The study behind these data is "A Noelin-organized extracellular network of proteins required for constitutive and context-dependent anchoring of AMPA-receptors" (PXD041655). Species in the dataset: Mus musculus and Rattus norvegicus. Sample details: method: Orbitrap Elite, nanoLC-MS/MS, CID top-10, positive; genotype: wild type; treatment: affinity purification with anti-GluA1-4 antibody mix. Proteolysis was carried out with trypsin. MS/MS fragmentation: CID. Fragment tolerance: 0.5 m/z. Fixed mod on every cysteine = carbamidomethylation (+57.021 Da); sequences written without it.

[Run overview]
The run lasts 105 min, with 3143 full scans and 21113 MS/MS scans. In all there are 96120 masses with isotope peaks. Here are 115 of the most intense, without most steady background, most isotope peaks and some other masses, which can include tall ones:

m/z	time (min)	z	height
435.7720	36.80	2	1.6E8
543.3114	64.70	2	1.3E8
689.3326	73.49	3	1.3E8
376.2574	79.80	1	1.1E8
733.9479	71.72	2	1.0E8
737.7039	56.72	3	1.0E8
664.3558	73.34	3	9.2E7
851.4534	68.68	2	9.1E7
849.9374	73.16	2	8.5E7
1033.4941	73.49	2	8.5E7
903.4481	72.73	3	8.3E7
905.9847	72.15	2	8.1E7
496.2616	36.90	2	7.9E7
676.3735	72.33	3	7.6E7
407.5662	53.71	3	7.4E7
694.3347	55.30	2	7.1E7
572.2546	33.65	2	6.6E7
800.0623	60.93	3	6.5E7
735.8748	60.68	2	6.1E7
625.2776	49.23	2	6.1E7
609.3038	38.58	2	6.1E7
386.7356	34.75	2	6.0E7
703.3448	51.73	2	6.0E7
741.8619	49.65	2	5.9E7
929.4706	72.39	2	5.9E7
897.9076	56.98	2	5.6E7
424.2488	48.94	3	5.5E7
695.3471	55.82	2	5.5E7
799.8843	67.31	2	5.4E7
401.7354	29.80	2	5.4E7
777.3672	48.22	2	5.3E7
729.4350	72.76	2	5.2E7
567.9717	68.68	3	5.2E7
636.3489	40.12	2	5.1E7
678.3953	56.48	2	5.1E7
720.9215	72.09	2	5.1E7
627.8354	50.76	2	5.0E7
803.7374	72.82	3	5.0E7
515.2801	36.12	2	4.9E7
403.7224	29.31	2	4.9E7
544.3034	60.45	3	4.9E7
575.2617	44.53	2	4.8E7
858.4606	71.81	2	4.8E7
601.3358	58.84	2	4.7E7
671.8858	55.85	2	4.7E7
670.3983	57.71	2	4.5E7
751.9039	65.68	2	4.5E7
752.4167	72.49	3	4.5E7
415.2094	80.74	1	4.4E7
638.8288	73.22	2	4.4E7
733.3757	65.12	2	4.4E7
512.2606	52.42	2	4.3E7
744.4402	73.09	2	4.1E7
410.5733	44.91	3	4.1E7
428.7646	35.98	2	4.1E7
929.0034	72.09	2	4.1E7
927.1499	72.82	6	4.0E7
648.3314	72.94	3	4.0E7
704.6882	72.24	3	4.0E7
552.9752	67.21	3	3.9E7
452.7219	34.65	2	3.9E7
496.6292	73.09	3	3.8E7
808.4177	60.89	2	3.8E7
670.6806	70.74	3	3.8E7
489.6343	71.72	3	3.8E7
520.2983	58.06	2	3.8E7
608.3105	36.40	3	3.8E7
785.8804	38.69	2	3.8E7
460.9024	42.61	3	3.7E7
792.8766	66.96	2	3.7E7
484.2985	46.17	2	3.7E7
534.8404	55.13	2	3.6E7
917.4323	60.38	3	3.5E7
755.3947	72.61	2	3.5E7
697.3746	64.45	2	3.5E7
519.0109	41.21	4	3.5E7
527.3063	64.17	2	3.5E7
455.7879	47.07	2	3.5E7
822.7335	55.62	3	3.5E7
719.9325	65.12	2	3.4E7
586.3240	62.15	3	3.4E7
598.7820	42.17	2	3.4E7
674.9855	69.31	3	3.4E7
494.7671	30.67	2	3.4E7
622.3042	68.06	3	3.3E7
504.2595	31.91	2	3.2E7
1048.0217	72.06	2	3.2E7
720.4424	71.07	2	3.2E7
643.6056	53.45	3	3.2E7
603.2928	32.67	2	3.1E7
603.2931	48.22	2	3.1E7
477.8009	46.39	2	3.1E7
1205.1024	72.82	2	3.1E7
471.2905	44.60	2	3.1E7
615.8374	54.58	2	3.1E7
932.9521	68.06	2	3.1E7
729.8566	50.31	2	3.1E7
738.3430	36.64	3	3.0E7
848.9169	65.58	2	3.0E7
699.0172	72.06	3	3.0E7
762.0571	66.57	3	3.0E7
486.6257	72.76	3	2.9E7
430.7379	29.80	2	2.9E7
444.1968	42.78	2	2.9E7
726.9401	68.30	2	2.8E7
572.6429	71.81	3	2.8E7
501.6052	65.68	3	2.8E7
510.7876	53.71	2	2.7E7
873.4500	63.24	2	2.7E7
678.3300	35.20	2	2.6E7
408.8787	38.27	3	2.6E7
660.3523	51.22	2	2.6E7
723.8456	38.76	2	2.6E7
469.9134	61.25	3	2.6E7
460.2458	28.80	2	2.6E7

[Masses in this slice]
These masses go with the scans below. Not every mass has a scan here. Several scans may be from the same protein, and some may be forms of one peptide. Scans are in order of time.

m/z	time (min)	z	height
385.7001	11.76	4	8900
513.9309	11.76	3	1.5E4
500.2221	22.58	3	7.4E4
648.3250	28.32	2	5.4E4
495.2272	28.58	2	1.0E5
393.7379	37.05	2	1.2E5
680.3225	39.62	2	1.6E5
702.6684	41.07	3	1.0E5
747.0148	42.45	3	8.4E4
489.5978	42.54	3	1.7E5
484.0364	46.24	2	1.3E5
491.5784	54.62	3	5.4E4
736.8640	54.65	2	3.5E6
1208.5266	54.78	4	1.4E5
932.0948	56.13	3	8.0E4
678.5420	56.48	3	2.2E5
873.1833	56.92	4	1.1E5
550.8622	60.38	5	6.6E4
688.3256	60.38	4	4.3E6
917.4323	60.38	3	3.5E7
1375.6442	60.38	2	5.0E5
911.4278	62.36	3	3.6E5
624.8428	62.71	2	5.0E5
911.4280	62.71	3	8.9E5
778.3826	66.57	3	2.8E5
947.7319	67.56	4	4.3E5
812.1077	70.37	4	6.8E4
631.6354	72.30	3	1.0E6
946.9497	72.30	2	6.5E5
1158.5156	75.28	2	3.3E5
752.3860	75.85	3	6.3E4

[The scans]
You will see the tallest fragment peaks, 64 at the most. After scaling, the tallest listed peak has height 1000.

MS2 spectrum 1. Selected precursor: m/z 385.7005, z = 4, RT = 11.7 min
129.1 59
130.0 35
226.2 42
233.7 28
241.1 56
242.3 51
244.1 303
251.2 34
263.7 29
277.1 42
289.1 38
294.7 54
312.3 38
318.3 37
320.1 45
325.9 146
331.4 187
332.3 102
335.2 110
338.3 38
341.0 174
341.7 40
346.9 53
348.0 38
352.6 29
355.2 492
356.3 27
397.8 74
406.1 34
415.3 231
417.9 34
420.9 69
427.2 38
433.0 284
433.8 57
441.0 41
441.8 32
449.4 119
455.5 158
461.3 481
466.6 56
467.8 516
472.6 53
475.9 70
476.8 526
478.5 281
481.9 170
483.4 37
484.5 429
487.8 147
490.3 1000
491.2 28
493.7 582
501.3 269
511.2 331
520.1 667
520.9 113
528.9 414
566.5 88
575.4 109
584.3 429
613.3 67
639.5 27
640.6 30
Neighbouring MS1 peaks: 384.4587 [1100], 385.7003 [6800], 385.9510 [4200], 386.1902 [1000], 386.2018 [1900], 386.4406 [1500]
Fragment matches:
244.1	y2+ +PK
501.3	y4+ +QE
461.3	y12+++
490.3	y13+++ +S
639.5	b6+
476.8	b9++ +PES
584.3	b11++ +SQ
575.4	b11-H2O++
433.0	b12+++ or b8++
Match: ASARPRPESSQEPK (prob. 0.99)
Protein: Protein bassoon (Bsn, O88737)

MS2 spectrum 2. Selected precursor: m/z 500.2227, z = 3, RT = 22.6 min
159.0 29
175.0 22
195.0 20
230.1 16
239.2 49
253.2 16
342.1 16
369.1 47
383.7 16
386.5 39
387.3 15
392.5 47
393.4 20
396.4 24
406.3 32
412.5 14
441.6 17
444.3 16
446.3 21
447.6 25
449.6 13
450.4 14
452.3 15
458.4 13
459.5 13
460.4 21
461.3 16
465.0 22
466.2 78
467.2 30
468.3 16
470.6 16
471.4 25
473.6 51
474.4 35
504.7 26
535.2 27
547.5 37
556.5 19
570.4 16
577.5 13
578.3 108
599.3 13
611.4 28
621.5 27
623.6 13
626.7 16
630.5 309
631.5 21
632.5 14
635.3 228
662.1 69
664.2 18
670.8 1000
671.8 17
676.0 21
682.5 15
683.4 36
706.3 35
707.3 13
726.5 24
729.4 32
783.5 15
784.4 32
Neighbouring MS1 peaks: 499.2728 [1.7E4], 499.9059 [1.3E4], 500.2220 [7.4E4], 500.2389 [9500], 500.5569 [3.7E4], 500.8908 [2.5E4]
Fragment matches:
175.0	y1+ +R
406.3	y3+ +AC
535.2	y4+ +E
504.7	y8++
635.3	y10++ +NF
670.8	y11++ +A
706.3	y12++ +A
159.0	b2+ +SA
547.5	b10++
578.3	b6+ or y9++
Match: SAANFSEKEEACR (prob. 0.99)
Protein: Cullin-9 (Cul9, Q80TT8)

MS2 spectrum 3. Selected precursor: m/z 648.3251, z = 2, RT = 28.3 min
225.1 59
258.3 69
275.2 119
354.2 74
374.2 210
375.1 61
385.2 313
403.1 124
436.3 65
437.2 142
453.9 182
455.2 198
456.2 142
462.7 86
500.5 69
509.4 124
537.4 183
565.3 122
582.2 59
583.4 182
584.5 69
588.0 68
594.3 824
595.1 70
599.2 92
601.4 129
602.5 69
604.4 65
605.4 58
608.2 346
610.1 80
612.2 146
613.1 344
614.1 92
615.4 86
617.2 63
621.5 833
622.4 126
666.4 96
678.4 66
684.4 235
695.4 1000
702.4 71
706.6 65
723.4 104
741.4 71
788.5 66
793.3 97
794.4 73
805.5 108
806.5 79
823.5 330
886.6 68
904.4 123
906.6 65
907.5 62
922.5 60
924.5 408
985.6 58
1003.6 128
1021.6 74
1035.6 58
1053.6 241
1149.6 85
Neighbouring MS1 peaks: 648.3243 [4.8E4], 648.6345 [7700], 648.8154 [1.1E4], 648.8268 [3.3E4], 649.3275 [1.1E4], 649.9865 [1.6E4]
Fragment matches:
275.2	y2+ +QK
374.2	y3+ +V
537.4	y4+ +Y
594.3	y5+ +G
695.4	y6+ +T
823.5	y7+ +Q
924.5	y8+ +T
462.7	y8++
1053.6	y9+ +E
601.4	b5+
702.4	b6+ +T
922.5	b8+ +GY
1021.6	b9+ +V
1149.6	b10+ +Q
258.3	y2-NH3+
678.4	y6-NH3+
805.5	y7-H2O+
906.6	y8-H2O+
453.9	y8-H2O++
1035.6	y9-H2O+
225.1	b2-H2O+
354.2	b3-H2O+
455.2	b4-H2O+
684.4	b6-H2O+
741.4	b7-H2O+
904.4	b8-H2O+
1003.6	b9-H2O+
375.1	y3+ 13C
Match: ELETQTGYVQK (prob. 0.99)
Protein: Janus kinase and microtubule interacting protein 2 (Jakmip2, D3YXK0)

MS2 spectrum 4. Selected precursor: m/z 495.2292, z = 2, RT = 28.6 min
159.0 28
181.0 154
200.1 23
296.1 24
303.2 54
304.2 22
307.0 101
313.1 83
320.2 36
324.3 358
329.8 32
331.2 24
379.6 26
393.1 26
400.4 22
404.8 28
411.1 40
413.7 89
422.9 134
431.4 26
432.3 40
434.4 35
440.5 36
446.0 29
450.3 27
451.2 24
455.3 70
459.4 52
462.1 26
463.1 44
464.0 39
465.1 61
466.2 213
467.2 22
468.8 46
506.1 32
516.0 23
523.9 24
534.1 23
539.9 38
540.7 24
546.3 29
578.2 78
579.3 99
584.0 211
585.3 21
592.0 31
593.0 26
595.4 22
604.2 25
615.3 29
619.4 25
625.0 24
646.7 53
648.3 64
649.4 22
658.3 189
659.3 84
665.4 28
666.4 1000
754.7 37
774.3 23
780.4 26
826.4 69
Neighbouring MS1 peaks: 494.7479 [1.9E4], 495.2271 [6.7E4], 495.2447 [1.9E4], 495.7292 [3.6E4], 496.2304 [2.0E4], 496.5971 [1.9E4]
Fragment matches:
303.2	y2+ +QR
466.2	y3+ +Y
579.3	y4+ +L
666.4	y5+ +S
826.4	y6+ +C
413.7	y6++
324.3	b2+ +YC
411.1	b3+ +S
648.3	y5-H2O+
307.0	b2-NH3+
393.1	b3-H2O+
506.1	b4-H2O+
296.1	a2+
467.2	y3+ 13C
Match: YCSLYQR (prob. 0.98)
Protein: Cullin-9 (Cul9, Q80TT8)

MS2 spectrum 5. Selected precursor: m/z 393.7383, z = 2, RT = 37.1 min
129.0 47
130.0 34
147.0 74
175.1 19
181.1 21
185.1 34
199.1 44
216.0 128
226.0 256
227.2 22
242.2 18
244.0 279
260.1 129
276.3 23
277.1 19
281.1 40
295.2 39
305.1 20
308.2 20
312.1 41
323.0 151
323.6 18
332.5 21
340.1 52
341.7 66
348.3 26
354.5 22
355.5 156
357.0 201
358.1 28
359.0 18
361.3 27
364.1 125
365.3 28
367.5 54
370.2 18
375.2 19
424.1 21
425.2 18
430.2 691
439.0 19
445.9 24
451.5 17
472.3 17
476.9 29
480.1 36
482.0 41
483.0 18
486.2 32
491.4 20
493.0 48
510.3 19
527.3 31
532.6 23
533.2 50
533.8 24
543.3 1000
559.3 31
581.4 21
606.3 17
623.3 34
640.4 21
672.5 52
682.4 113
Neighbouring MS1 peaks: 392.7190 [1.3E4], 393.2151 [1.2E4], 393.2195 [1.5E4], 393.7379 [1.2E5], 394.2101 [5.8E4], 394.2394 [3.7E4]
Fragment matches:
147.0	y1+ +K
260.1	y2+ +L
430.2	y4+ +GI
543.3	y5+ +I
244.0	b2+ +NE
357.0	b3+ +I
527.3	b5+ +GI
640.4	b6+ +L
226.0	b2-H2O+
340.1	b3-NH3+
623.3	b6-NH3+
216.0	a2+
358.1	b3+ 13C
Match: NEIGILK (prob. 0.65)

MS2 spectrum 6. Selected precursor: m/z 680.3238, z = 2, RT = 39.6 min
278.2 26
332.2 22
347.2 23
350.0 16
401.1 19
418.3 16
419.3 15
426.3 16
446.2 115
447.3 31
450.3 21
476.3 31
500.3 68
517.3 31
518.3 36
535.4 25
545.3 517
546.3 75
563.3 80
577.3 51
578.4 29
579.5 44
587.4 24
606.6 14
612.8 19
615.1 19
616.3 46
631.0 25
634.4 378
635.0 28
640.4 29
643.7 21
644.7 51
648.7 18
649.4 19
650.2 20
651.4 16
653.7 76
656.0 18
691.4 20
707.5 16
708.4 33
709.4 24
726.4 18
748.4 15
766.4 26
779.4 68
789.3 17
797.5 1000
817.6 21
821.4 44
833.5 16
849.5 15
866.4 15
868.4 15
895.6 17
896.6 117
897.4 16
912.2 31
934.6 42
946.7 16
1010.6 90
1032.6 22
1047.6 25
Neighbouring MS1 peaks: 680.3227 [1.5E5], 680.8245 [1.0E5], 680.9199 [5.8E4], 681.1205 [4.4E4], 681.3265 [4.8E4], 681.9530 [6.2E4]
Fragment matches:
347.2	y3+ +SIK
476.3	y4+ +E
577.3	y5+ +T
634.4	y6+ +G
797.5	y7+ +Y
896.6	y8+ +V
1010.6	y9+ +N
587.4	y10++ +Y
563.3	b5+
616.3	y6-H2O+
779.4	y7-H2O+
332.2	b3-H2O+
446.2	b4-H2O+
545.3	b5-H2O+
708.4	b6-H2O+
766.4	b7-NH3+
535.4	a5+
897.4	y8+ 13C
Match: EGYNVYGTESIK (prob. 0.99)
Protein: Isoform 3 of Glutamate receptor 4 (Gria4, P19493-3, Rattus norvegicus)

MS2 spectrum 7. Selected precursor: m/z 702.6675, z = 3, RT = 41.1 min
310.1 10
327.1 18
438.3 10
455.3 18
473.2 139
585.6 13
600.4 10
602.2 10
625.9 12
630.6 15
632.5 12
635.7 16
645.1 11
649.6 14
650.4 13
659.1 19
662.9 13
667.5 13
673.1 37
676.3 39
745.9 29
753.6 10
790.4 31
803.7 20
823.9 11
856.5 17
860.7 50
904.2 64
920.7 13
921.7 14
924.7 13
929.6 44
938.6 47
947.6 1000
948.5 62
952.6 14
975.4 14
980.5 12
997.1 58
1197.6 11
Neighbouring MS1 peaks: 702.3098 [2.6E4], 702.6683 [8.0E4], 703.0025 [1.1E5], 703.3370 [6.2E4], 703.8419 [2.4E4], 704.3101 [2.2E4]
Fragment matches:
790.4	y7+
745.9	y13++
860.7	y15++ +ND
904.2	y16++ +S
947.6	y17++ +S
997.1	y18++ +V
938.6	y17-H2O++
473.2	a5+
Match: IVSSNDVGHDEYSTQS[Formyl]LVK (prob. 0.65); IVSSNDVGHDEYS[Formyl]TQSLVK (prob. 0.10); IVSSNDVGHDEYST[Formyl]QSLVK (prob. 0.05)
Protein: Spectrin beta chain, non-erythrocytic 1 (Sptbn1, Q62261)

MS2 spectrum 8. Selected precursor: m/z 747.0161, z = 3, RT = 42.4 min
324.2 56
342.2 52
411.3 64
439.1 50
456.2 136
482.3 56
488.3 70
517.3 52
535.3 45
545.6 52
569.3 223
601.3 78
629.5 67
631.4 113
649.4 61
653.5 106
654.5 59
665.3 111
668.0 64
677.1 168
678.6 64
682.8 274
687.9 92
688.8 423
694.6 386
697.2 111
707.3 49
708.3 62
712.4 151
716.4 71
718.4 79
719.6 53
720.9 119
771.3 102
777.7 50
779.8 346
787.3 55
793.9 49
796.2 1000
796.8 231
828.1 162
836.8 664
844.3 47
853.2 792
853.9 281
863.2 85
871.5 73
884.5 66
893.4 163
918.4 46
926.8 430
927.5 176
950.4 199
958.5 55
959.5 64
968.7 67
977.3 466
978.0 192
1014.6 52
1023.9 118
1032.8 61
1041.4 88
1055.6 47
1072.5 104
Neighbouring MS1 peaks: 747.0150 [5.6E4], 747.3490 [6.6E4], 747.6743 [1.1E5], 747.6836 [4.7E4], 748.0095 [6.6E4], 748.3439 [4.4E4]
Fragment matches:
411.3	y3+ +TYK
482.3	y4+ +A
629.5	y5+ +F
871.5	y7+ +QN
958.5	y8+ +S
1072.5	y9+ +N
687.9	y12++ +SSQ
779.8	y14++ +PS
836.8	y15++ +N
893.4	y16++ +I
950.4	y17++ +N
1014.6	y18++ +Q
828.1	y15-H2O++
796.8	b15-H2O++
Match: NPQNINPSSSQNSQNFATYK (prob. 0.65); SAQTFNPTSSQN[Deamidated]THNLATYR (prob. 0.10); SAQTFNPTSSQNTHN[Deamidated]LATYR (prob. 0.10)
Protein: Glutamate receptor 2 (Gria2, P19491, Rattus norvegicus), if the peptide is right

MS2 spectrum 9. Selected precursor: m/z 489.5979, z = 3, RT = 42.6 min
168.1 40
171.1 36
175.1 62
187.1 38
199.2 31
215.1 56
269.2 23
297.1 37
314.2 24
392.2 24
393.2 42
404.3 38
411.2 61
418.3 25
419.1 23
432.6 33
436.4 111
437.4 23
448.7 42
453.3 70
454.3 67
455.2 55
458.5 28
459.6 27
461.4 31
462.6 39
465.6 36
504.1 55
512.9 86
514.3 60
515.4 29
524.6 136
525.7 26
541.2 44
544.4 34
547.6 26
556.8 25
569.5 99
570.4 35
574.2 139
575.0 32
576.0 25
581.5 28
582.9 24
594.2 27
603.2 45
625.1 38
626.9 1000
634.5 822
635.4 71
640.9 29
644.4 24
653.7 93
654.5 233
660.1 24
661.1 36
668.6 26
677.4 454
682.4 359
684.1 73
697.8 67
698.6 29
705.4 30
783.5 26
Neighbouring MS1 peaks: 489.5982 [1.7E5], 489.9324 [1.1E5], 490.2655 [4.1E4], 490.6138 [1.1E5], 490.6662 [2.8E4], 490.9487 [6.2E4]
Fragment matches:
404.3	y3+ +QEK
541.2	y4+ +H
654.5	y5+ +L
512.9	y8++ +QIE
569.5	y9++ +I
626.9	y10++ +D
677.4	y11++ +T
215.1	b2+ +LT
Match: LTDIQIELHQEK (prob. 0.99)
Protein: Janus kinase and microtubule interacting protein 2 (Jakmip2, D3YXK0)

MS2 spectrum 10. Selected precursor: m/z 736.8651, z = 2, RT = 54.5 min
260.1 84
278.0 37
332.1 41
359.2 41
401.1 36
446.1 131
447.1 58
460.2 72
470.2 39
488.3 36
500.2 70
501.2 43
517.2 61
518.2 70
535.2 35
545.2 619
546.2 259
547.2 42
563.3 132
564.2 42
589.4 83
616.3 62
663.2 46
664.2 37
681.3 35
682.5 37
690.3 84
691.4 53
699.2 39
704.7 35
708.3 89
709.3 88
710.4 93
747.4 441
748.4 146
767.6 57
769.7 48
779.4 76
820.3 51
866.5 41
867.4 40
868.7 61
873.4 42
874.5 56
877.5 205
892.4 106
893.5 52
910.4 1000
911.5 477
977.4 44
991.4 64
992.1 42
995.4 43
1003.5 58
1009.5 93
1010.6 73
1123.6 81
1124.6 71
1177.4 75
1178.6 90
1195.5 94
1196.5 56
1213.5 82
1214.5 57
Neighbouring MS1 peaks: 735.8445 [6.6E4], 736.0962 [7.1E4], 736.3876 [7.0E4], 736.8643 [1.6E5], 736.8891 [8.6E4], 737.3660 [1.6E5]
Compared with scan 6, this peptide measures about 113.08 Da heavier. The peaks in common include that scan's b5+. Moved by the same mass: that scan's y3+ to 460.2 (y4+ here), y4+ to 589.4 (y5+ here), y5+ to 690.3 (y6+ here), y6+ to 747.4 (y7+ here), y7+ to 910.4 (y8+ here).
Fragment matches:
260.1	y2+ +KI
460.2	y4+ +SI
589.4	y5+ +E
690.3	y6+ +T
747.4	y7+ +G
910.4	y8+ +Y
1009.5	y9+ +V
1123.6	y10+ +N
563.3	b5+
1213.5	b11+
892.4	y8-H2O+
332.1	b3-H2O+
446.1	b4-H2O+
545.2	b5-H2O+
708.3	b6-H2O+
866.5	b8-H2O+
995.4	b9-H2O+
1195.5	b11-H2O+
535.2	a5+
564.2	b5+ 13C
748.4	y7+ 13C
911.5	y8+ 13C
1010.6	y9+ 13C
1124.6	y10+ 13C
1214.5	b11+ 13C
Match: EGYNVYGTESIKI (prob. 0.99)
Protein: Isoform 3 of Glutamate receptor 4 (Gria4, P19493-3, Rattus norvegicus)

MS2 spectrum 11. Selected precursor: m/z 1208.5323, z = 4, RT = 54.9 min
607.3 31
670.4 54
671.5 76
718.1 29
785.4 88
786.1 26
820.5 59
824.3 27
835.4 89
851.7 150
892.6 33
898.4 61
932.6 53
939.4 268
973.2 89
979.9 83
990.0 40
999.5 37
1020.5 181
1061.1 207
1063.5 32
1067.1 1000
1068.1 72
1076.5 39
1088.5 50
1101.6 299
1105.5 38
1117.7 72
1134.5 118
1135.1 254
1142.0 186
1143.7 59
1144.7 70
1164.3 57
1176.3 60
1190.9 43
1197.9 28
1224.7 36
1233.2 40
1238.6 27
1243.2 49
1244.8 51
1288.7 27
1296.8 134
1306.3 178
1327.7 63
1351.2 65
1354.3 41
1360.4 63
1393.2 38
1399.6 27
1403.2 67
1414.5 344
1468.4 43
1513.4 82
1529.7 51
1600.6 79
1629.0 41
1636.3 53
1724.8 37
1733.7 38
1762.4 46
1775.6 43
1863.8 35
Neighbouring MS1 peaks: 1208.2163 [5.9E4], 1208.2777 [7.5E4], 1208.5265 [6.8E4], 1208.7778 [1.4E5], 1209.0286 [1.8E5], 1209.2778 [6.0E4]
Fragment matches: nothing assigned
Match: unassigned

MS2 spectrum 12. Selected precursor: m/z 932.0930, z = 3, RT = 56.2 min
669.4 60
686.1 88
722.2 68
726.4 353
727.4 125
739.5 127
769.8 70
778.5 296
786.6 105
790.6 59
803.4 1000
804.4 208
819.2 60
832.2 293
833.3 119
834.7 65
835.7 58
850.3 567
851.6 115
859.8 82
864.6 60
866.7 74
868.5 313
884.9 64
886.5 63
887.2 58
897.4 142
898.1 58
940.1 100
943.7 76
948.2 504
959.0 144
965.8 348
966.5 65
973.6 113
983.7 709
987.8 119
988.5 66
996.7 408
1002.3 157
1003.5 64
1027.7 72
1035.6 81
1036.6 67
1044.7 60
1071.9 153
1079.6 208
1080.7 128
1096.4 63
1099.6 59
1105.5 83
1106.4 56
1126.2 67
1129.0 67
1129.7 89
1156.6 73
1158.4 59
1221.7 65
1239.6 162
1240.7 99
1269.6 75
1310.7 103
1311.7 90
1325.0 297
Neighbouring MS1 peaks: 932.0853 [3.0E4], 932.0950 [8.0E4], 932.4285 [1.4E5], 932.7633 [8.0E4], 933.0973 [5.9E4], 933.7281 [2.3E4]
Fragment matches:
803.4	y7+
1079.6	y9+ +FE
1239.6	y10+ +C
1310.7	y11+ +A
1156.6	b10+
1269.6	b11+ +I
686.1	b12++ +T
778.5	b14++ +NA
996.7	b17++ +CFE
1325.0	b23++
804.4	y7+ 13C
1240.7	y10+ 13C
1311.7	y11+ 13C
Match: AYHEQLS[Formyl]VAEITNACFEPANQM[Oxidation]VK (prob. 0.20); [Formyl]-AYHEQLSVAEITNACFEPANQM[Oxidation]VK (prob. 0.10)
Protein: Tubulin alpha-1A chain (Tuba1a, P68369) (or a close relative), if the peptide is right

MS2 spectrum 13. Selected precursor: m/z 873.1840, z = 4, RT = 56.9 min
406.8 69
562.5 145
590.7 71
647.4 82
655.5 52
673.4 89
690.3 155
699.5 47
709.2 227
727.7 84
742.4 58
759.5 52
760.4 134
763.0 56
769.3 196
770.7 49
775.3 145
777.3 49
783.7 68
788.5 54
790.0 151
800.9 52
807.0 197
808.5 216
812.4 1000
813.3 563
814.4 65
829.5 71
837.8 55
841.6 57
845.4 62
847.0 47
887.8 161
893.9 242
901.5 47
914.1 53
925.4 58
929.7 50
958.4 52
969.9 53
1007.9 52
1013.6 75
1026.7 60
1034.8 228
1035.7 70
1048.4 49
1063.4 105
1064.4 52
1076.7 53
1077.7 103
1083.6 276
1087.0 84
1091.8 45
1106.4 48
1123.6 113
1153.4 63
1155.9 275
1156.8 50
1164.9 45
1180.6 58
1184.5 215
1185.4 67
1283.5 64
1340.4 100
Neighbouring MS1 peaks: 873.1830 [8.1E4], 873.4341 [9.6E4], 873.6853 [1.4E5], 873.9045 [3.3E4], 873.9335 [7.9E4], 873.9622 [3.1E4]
Fragment matches:
812.4	y6+
406.8	y6++
925.4	y7+ +L
1123.6	y9+ +PT
562.5	y9++
1180.6	y10+ +G
845.4	y15++
1083.6	y32+++
759.5	b16++
1034.8	b22++
690.3	b22+++
1155.9	b24++ +LE
1184.5	b25++ +G
790.0	b25+++
893.9	b28+++ +PTL
1087.0	b32+++
813.3	y6+ 13C
Match: LEPLGPGGVSGRPGKDPGEPAVLEGPTLPCCYGR (prob. 0.90)
Protein: Protein bassoon (Bsn, O88737)

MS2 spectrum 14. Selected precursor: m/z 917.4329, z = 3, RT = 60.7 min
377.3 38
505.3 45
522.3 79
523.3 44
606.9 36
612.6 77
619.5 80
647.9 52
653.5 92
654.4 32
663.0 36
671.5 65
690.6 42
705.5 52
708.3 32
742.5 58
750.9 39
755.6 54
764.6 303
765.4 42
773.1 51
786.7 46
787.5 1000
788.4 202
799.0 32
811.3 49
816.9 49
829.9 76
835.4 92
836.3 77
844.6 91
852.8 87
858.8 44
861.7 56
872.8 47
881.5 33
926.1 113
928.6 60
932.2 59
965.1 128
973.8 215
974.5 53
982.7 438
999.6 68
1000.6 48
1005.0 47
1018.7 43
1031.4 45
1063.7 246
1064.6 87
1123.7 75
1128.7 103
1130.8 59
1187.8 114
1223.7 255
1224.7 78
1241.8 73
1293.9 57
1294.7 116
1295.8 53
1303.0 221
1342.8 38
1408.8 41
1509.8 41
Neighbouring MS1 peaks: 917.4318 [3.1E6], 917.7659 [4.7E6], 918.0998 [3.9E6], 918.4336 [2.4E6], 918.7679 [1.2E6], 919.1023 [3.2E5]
Fragment matches:
377.3	y3+ +MVK
619.5	y5+ +NQ
690.6	y6+ +A
787.5	y7+ +P
1063.7	y9+ +FE
1223.7	y10+ +C
1294.7	y11+ +A
647.9	y11++
1408.8	y12+ +N
1005.0	y18++
742.5	b6+
928.6	b8+ +SV
999.6	b9+ +A
1128.7	b10+ +E
1241.8	b11+ +I
1342.8	b12+ +T
764.6	b14++ +NA
844.6	b15++ +C
982.7	b17++ +FE
1123.7	b20++ +PAN
1187.8	b21++ +Q
1303.0	b23++ +MV
835.4	b15-H2O++
973.8	b17-H2O++
788.4	y7+ 13C
1000.6	b9+ 13C
1064.6	y9+ 13C
1295.8	y11+ 13C
Match: AYHEQLSVAEITNACFEPANQMVK (prob. 0.99)
Protein: Tubulin alpha-1A chain (Tuba1a, P68369) (or a close relative)

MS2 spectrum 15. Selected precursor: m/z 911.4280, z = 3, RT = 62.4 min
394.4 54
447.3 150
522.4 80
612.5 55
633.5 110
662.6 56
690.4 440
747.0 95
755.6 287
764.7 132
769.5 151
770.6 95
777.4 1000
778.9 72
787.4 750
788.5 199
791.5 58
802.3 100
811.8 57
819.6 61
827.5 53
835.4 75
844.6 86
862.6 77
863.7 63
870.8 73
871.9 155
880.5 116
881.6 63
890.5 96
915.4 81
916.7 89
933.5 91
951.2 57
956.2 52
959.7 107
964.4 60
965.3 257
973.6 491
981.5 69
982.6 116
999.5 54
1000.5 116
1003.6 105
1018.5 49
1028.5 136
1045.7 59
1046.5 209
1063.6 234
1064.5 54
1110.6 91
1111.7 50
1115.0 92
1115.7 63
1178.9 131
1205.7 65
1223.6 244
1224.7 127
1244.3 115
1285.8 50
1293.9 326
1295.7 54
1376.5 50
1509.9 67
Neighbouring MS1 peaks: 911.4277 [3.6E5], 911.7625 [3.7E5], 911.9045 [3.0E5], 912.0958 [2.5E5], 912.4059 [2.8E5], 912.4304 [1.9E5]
Fragment matches: nothing assigned
Match: unidentified

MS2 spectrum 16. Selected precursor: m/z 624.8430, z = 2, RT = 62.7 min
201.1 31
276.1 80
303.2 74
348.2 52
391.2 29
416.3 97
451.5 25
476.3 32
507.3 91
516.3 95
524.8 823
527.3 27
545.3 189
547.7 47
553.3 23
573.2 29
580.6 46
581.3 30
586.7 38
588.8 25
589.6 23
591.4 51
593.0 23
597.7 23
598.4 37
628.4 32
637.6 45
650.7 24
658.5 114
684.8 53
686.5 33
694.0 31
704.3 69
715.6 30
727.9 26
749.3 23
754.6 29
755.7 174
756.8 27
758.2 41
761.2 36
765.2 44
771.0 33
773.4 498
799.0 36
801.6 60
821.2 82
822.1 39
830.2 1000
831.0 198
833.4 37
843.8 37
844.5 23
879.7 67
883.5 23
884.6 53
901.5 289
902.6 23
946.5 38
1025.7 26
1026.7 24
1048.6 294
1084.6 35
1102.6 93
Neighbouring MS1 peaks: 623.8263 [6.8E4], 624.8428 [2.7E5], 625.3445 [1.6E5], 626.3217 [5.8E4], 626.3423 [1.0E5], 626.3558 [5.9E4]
Fragment matches:
686.5	y6+
773.4	y7+ +S
1048.6	y9+ +KF
524.8	y9++
1102.6	b10+
545.3	b5-H2O+
755.7	b7-H2O+
884.6	b8-H2O+
507.3	b9-H2O++
1084.6	b10-H2O+
756.8	b7-H2O+ 13C
Match: ISKFSPIEEAK (prob. 0.75); ISFKSPIEEAK (prob. 0.25)
Protein: Protein bassoon (Bsn, O88737), if the peptide is right

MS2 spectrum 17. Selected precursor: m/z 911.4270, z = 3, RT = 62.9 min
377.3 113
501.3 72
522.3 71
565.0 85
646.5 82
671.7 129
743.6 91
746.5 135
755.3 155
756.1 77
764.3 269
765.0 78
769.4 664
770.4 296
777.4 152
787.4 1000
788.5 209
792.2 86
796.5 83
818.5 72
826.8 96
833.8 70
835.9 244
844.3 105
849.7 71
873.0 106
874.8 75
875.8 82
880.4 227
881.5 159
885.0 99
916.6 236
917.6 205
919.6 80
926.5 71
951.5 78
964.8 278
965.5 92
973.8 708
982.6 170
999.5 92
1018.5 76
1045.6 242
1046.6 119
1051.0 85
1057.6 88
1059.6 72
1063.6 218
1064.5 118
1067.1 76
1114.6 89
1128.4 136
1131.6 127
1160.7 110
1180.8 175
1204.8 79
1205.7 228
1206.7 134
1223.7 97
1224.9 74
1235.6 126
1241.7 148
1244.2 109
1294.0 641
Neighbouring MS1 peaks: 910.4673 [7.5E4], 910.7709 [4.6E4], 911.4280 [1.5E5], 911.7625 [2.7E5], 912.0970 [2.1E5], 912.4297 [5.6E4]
Against scan 14, this peptide measures about 18.02 Da lighter. Shared peaks include scan 14's b9+, b10+, b11+, b14++, y3+ and y7+. Shifted by that mass, divided by the ion's charge: scan 14's b17++ to 973.8, b20++ to 1114.6, b23++ to 1294.0, y9+ to 1045.6, y10+ to 1205.7.
Fragment matches:
377.3	y3+ +MVK
787.4	y7+
1045.6	y9+ +FE[Dehydrated]
1205.7	y10+ +C
746.5	y13++ +TNA
833.8	y22+++
501.3	b4+
999.5	b9+
1128.4	b10+ +E
565.0	b10++
1241.7	b11+ +I
764.3	b14++ +TNA
973.8	b17++ +CFE[Dehydrated]
1057.6	b19++ +PA
1114.6	b20++ +N
1244.2	b22++ +QM
1294.0	b23++ +V
769.4	y7-H2O+
880.4	y8-H2O+
1223.7	b11-H2O+
770.4	y7-H2O+ 13C
788.5	y7+ 13C
881.5	y8-H2O+ 13C
1046.6	y9+ 13C
1206.7	y10+ 13C
1224.9	b11-H2O+ 13C
Match: AYHEQLSVAEITNACFE[Dehydrated]PANQMVK (prob. 0.70); AYHEQLSVAEIT[Dehydrated]NACFEPANQMVK (prob. 0.15)
Protein: Tubulin alpha-1A chain (Tuba1a, P68369) (or a close relative)

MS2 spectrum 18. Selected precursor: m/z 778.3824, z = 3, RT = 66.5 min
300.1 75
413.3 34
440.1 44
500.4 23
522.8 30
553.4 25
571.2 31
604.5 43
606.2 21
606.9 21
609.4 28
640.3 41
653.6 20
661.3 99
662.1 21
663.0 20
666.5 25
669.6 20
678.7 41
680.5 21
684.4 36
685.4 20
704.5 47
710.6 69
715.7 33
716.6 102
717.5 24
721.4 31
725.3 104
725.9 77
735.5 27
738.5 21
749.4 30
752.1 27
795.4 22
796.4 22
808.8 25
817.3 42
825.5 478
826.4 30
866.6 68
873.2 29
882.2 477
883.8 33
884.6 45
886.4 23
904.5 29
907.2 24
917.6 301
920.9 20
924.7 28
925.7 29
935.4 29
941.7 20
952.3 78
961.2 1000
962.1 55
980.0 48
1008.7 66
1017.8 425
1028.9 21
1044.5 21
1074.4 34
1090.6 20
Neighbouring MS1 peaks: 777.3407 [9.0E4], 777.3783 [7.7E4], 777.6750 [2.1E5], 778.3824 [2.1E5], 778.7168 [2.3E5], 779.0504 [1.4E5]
Fragment matches:
1044.5	y8+
661.3	y10++ +NY
725.3	y11++ +Q
825.5	y13++ +SI
882.2	y14++ +L
917.6	y15++ +A
961.2	y16++ +S
1017.8	y17++ +L
300.1	b3+ +DAL
413.3	b4+ +L
500.4	b5+ +S
571.2	b6+ +A
684.4	b7+ +L
884.6	b9+ +SI
716.6	y18+++ or y11-H2O++
685.4	b7+ 13C
Match: DALLSALSIQNYHLE[Methyl]CNETK (prob. 0.40); DALLSALSIQNYHLECNE[Methyl]TK (prob. 0.40)
Protein: Spectrin beta chain, non-erythrocytic 1 (Sptbn1, Q62261)

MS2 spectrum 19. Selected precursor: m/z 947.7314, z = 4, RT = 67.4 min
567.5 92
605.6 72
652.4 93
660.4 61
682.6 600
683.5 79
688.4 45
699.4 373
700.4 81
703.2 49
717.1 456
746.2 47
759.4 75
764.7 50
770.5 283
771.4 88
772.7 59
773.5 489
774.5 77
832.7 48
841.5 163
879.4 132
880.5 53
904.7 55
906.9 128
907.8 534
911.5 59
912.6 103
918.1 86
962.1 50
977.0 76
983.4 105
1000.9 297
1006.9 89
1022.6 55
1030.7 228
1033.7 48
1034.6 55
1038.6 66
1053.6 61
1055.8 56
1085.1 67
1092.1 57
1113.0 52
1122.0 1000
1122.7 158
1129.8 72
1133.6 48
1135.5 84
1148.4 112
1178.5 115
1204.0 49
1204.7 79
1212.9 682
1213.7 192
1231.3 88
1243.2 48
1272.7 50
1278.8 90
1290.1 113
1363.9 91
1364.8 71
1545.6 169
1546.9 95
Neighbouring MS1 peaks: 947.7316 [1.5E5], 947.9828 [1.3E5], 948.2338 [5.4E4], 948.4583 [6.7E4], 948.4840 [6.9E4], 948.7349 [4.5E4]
Fragment matches:
699.4	y7+
770.5	y8+ +A
841.5	y9+ +A
1055.8	y11+ +IT
1363.9	y15+
682.6	y15++
1122.0	y23++
1178.5	y24++ +I
1034.6	b10+
1133.6	b11+ +V
567.5	b11++
652.4	b13++ +VA
717.1	b14++ +E
773.5	b15++ +I
879.4	b17++ +PD
1092.1	b21++
1212.9	b23++ +LQ
1290.1	b25++ +PG
1038.6	y11-NH3+
700.4	y7+ 13C
771.4	y8+ 13C
1364.8	y15+ 13C
Match: HSEEGLGPVQVVAEIPDQPEALQPGPGITAAPVDSGPK isolated at M+1 (prob. 0.80); HSEEGLGPVQVVAEIPDQPEALQ[Deamidated]PGPGITAAPVDSGPK (prob. 0.05)
Protein: Proline-rich transmembrane protein 2 (Prrt2, E9PUL5)

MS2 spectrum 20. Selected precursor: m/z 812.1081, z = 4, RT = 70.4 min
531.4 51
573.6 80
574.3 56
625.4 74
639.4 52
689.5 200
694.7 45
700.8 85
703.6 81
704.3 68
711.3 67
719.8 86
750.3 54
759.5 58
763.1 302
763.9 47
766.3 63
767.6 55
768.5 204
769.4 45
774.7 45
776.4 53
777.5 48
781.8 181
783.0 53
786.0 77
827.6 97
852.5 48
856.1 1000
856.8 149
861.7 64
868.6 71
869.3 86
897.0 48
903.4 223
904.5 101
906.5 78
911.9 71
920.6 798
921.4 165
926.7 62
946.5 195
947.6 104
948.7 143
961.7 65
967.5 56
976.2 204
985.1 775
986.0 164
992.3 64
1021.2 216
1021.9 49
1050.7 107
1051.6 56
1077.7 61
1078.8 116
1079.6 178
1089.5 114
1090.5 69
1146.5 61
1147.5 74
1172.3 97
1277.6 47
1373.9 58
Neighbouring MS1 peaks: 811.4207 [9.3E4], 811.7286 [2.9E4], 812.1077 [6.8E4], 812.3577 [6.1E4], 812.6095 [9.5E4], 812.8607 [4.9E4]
Fragment matches:
531.4	y5+
906.5	y8+ +EDM
689.5	y12++
827.6	y14++ +EF
856.1	y15++ +G
920.6	y16++ +E
985.1	y17++ +E
1050.7	y18++ +M
700.8	y18+++
1078.8	y19++ +G
719.8	y19+++
1172.3	y21++ +GE
781.8	y21+++
869.3	y23+++ +YV
903.4	b7+
1089.5	b9+ +GE
1146.5	b10+ +G
1277.6	b11+ +M
639.4	b11++
768.5	b13++ +EE
992.3	b17++
976.2	y17-H2O++
763.1	y13++ or y20+++
904.5	b7+ 13C
1090.5	b9+ 13C
Match: AFVHWYVGEGMEEGEFS[Formyl]EAREDMAALEK (prob. 0.85)
Protein: Tubulin alpha-1A chain (Tuba1a, P68369) (or a close relative)

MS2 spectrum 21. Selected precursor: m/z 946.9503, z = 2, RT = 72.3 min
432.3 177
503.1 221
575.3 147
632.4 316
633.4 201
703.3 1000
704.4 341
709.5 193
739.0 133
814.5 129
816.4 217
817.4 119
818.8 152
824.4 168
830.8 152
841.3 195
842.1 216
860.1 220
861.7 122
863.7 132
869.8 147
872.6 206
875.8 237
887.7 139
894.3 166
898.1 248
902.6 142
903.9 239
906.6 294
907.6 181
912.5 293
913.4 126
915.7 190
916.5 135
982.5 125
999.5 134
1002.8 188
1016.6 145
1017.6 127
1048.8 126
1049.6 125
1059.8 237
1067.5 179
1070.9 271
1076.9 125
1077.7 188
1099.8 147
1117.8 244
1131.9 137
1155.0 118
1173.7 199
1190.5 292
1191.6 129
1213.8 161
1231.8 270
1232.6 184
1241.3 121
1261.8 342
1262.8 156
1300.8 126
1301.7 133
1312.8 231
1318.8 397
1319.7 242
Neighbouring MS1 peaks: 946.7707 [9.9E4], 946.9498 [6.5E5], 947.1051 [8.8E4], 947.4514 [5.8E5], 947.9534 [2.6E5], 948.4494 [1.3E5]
Fragment matches:
432.3	y3+ +WAR
632.4	y5+ +EA
703.3	y6+ +A
816.4	y7+ +I
887.7	y8+ +A
1016.6	y9+ +T[Formyl]
1117.8	y10+ +T
1231.8	y11+ +N
1318.8	y12+ +S
575.3	b5+
1077.7	b10+
1190.5	b11+ +I
1261.8	b12+ +A
1301.7	y12-NH3+
1173.7	b11-NH3+
704.4	y6+ 13C
817.4	y7+ 13C
1191.6	b11+ 13C
1232.6	y11+ 13C
1262.8	b12+ 13C
1319.7	y12+ 13C
Match: AVCMLSNTT[Formyl]AIAEAWAR (prob. 0.85)
Protein: Tubulin alpha-1A chain (Tuba1a, P68369) (or a close relative)

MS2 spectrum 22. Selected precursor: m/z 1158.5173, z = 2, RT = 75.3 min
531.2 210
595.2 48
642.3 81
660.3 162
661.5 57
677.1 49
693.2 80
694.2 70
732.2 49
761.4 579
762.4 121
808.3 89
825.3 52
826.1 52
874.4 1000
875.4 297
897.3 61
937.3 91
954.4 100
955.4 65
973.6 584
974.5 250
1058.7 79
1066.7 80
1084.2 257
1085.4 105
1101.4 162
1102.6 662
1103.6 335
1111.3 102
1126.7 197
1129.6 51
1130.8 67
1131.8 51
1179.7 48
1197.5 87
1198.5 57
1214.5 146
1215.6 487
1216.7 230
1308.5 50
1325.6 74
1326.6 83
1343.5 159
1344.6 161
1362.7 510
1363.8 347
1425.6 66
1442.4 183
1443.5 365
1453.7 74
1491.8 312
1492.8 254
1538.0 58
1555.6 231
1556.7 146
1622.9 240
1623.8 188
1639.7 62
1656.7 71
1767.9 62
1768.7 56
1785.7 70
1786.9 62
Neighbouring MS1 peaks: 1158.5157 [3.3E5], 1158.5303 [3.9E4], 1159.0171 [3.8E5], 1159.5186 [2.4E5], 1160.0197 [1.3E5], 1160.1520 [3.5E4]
Fragment matches: nothing assigned
Match: none found

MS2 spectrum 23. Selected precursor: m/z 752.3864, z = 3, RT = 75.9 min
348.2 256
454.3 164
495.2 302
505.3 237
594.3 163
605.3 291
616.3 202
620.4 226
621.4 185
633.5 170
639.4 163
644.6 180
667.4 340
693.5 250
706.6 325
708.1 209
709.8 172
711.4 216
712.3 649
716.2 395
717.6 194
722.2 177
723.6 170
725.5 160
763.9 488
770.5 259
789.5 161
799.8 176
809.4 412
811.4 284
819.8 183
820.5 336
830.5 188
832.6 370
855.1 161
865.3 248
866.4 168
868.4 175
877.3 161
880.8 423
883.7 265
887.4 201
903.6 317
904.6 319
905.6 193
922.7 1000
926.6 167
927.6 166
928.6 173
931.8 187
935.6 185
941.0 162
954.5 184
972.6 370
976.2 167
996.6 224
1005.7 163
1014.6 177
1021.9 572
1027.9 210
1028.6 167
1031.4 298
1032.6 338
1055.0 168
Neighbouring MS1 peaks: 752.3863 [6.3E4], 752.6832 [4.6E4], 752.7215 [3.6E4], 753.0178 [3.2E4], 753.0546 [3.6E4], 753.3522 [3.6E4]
Fragment matches:
348.2	y3+ +NSK
495.2	y4+ +F
594.3	y5+ +V
722.2	y6+ +Q
809.4	y7+ +S
922.7	y8+ +L
763.9	y13++
820.5	y14++ +L
877.3	y15++ +L
941.0	y16++ +Q
1005.7	y17++ +E
616.3	b5+
667.4	b11++
880.8	b15++
954.5	b16++ +F
1055.0	b18++ +NS
711.4	b6-H2O+
Match: NMEQLLPFFNVLSQVFNSK (prob. 0.99)
Protein: Protein DOP1A (Dop1a, Q8BL99)

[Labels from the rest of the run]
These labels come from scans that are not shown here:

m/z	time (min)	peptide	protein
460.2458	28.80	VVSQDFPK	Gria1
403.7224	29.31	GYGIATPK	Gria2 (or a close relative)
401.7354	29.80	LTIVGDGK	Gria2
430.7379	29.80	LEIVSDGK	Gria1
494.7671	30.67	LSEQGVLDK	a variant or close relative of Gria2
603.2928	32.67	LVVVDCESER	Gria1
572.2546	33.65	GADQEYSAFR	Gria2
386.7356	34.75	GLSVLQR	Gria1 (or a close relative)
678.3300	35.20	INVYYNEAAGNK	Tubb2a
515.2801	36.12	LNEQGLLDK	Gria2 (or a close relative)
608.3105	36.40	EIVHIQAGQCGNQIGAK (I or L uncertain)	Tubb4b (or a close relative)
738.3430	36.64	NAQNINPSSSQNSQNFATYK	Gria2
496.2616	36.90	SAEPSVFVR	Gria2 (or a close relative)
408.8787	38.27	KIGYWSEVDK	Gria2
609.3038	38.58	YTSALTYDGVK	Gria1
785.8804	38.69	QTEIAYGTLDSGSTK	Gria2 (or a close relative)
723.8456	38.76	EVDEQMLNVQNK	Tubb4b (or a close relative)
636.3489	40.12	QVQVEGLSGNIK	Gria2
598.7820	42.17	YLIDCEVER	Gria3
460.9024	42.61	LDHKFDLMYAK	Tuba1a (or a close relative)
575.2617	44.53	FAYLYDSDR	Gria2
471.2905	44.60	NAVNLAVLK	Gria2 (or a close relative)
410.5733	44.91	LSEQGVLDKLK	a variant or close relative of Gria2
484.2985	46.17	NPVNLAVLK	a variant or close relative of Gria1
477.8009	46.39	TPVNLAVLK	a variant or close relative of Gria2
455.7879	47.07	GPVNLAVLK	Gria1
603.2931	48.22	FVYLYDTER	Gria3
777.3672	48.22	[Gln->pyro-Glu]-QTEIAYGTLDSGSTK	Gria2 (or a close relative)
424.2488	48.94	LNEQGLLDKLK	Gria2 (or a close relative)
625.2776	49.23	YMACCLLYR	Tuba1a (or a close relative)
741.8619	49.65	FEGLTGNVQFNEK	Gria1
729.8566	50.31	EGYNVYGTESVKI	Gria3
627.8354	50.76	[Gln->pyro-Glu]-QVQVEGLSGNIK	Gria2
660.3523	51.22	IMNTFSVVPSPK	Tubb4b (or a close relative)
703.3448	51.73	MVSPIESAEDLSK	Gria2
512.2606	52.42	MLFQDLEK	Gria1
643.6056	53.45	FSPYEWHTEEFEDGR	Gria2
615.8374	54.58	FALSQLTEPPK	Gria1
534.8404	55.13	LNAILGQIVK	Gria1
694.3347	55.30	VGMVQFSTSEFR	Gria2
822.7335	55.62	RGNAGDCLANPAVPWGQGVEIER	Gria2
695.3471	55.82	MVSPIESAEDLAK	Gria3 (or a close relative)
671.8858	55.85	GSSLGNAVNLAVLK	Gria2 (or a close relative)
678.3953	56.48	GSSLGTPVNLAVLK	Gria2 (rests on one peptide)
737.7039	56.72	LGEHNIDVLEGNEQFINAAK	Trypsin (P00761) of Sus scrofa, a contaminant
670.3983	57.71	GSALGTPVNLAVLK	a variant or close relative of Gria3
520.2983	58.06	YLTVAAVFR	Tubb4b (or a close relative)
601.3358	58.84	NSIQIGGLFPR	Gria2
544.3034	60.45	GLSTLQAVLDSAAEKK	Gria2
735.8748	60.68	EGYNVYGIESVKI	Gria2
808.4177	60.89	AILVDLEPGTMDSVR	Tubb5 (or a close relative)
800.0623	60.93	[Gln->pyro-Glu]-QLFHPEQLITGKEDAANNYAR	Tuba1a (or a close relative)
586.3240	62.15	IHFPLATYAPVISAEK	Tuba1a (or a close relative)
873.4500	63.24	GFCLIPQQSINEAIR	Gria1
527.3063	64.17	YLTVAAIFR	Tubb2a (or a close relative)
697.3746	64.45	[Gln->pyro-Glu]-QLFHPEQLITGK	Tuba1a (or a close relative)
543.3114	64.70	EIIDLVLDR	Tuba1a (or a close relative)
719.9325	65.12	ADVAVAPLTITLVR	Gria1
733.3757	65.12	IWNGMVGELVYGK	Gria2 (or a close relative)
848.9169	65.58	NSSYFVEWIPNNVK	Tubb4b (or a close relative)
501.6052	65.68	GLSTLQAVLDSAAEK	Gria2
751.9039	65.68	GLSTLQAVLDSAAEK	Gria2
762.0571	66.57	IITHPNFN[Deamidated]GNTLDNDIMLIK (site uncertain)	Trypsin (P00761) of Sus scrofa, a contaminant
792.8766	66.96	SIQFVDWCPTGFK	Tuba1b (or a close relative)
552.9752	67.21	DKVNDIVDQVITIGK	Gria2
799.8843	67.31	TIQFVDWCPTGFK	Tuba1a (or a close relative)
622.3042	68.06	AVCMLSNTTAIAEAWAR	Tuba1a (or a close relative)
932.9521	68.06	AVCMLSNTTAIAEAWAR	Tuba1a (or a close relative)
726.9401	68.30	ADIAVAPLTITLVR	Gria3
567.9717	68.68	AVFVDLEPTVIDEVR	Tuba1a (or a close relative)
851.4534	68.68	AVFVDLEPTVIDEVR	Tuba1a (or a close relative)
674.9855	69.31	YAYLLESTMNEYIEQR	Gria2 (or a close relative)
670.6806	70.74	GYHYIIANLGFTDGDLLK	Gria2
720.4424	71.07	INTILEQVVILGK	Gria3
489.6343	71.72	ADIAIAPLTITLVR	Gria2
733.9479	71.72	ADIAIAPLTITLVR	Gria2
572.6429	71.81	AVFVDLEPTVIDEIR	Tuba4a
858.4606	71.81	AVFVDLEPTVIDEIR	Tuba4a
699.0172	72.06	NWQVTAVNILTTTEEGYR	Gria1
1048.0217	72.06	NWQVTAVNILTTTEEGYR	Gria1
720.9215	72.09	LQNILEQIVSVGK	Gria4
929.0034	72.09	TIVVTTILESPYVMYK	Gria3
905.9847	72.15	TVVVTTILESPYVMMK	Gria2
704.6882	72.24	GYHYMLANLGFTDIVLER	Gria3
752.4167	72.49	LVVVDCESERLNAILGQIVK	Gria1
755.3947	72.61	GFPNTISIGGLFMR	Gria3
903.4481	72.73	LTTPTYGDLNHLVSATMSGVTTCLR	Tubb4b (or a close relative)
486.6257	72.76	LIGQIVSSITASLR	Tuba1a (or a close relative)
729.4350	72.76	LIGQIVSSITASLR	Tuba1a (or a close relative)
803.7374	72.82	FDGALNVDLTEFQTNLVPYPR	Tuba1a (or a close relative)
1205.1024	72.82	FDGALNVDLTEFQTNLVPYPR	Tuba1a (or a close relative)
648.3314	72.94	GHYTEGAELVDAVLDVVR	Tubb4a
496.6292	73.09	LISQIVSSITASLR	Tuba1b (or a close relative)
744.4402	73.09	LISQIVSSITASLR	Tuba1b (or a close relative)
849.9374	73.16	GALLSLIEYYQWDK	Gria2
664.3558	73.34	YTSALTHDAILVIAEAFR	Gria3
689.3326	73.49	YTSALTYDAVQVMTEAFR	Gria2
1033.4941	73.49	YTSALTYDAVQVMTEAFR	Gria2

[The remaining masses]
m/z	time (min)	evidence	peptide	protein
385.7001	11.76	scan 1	ASARPRPESSQEPK	Bsn
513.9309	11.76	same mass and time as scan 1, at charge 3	ASARPRPESSQEPK	Bsn
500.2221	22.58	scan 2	SAANFSEKEEACR	Cul9
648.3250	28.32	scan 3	ELETQTGYVQK	Jakmip2
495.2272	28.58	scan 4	YCSLYQR	Cul9
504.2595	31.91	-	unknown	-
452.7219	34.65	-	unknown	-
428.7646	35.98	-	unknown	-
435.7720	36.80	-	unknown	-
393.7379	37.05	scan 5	NEIGILK (uncertain)	-
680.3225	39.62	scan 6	EGYNVYGTESIK	Gria4
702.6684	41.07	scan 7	IVSSNDVGHDEYSTQS[Formyl]LVK (site uncertain)	Sptbn1
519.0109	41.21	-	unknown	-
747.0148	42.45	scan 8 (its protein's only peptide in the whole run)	NPQNINPSSSQNSQNFATYK (uncertain)	Gria2, if the peptide is right (rests on one peptide)
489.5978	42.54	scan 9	LTDIQIELHQEK	Jakmip2
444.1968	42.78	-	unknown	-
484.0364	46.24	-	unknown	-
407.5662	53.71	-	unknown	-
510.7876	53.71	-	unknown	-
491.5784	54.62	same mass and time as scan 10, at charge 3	EGYNVYGTESIKI	Gria4
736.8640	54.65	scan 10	EGYNVYGTESIKI	Gria4
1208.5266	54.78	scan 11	unknown	-
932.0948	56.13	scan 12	AYHEQLS[Formyl]VAEITNACFEPANQM[Oxidation]VK (only a guess)	Tuba1a (or a close relative), if the peptide is right
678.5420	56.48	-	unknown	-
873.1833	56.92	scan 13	LEPLGPGGVSGRPGKDPGEPAVLEGPTLPCCYGR	Bsn
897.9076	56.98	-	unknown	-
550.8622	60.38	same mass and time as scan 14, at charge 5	AYHEQLSVAEITNACFEPANQMVK	Tuba1a (or a close relative)
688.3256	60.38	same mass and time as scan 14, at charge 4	AYHEQLSVAEITNACFEPANQMVK	Tuba1a (or a close relative)
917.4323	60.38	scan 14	AYHEQLSVAEITNACFEPANQMVK	Tuba1a (or a close relative)
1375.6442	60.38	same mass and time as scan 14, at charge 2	AYHEQLSVAEITNACFEPANQMVK	Tuba1a (or a close relative)
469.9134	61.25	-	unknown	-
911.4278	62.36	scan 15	unknown	-
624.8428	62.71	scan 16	ISKFSPIEEAK (uncertain)	Bsn, if the peptide is right
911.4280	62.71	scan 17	AYHEQLSVAEITNACFE[Dehydrated]PANQMVK (site uncertain)	Tuba1a (or a close relative)
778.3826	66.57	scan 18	DALLSALSIQNYHLE[Methyl]CNETK (site uncertain)	Sptbn1
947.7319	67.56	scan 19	HSEEGLGPVQVVAEIPDQPEALQPGPGITAAPVDSGPK isolated at M+1 (uncertain)	Prrt2
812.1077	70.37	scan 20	AFVHWYVGEGMEEGEFS[Formyl]EAREDMAALEK	Tuba1a (or a close relative)
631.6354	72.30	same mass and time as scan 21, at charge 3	AVCMLSNTT[Formyl]AIAEAWAR	Tuba1a (or a close relative)
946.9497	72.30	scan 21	AVCMLSNTT[Formyl]AIAEAWAR	Tuba1a (or a close relative)
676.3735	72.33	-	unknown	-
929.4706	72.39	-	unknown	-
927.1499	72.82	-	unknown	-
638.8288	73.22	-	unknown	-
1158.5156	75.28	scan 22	unknown	-
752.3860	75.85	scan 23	NMEQLLPFFNVLSQVFNSK	Dop1a
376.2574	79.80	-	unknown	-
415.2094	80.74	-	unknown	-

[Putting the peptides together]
- Scans 1 and 13: 2 peptides of Protein bassoon (Bsn, O88737). These scans cover residues 891-904 and 3263-3296 of its 3942 residues. Scan 16 may belong here too.
- Scans 2 and 4: 2 peptides of Cullin-9 (Cul9, Q80TT8). These scans cover residues 603-615 and 1505-1511 of its 2530 residues.
- Scans 3 and 9: 2 peptides of Janus kinase and microtubule interacting protein 2 (Jakmip2, D3YXK0). These scans cover residues 30-41 and 226-236 of its 820 residues.
- Scans 6 and 10: 2 peptides of Isoform 3 of Glutamate receptor 4 (Gria4, P19493-3, Rattus norvegicus). These scans cover residues 872-884 of its 884 residues.
- Scans 7 and 18: 2 peptides of Spectrin beta chain, non-erythrocytic 1 (Sptbn1, Q62261). These scans cover residues 766-784 and 949-968 of its 2363 residues.
- Scans 14, 17, 20 and 21: 3 peptides of Tubulin alpha-1A chain (Tuba1a, P68369). These scans cover residues 281-304, 374-390 and 403-430 of its 451 residues. Each could also come from a close relative. Scan 12 may belong here too.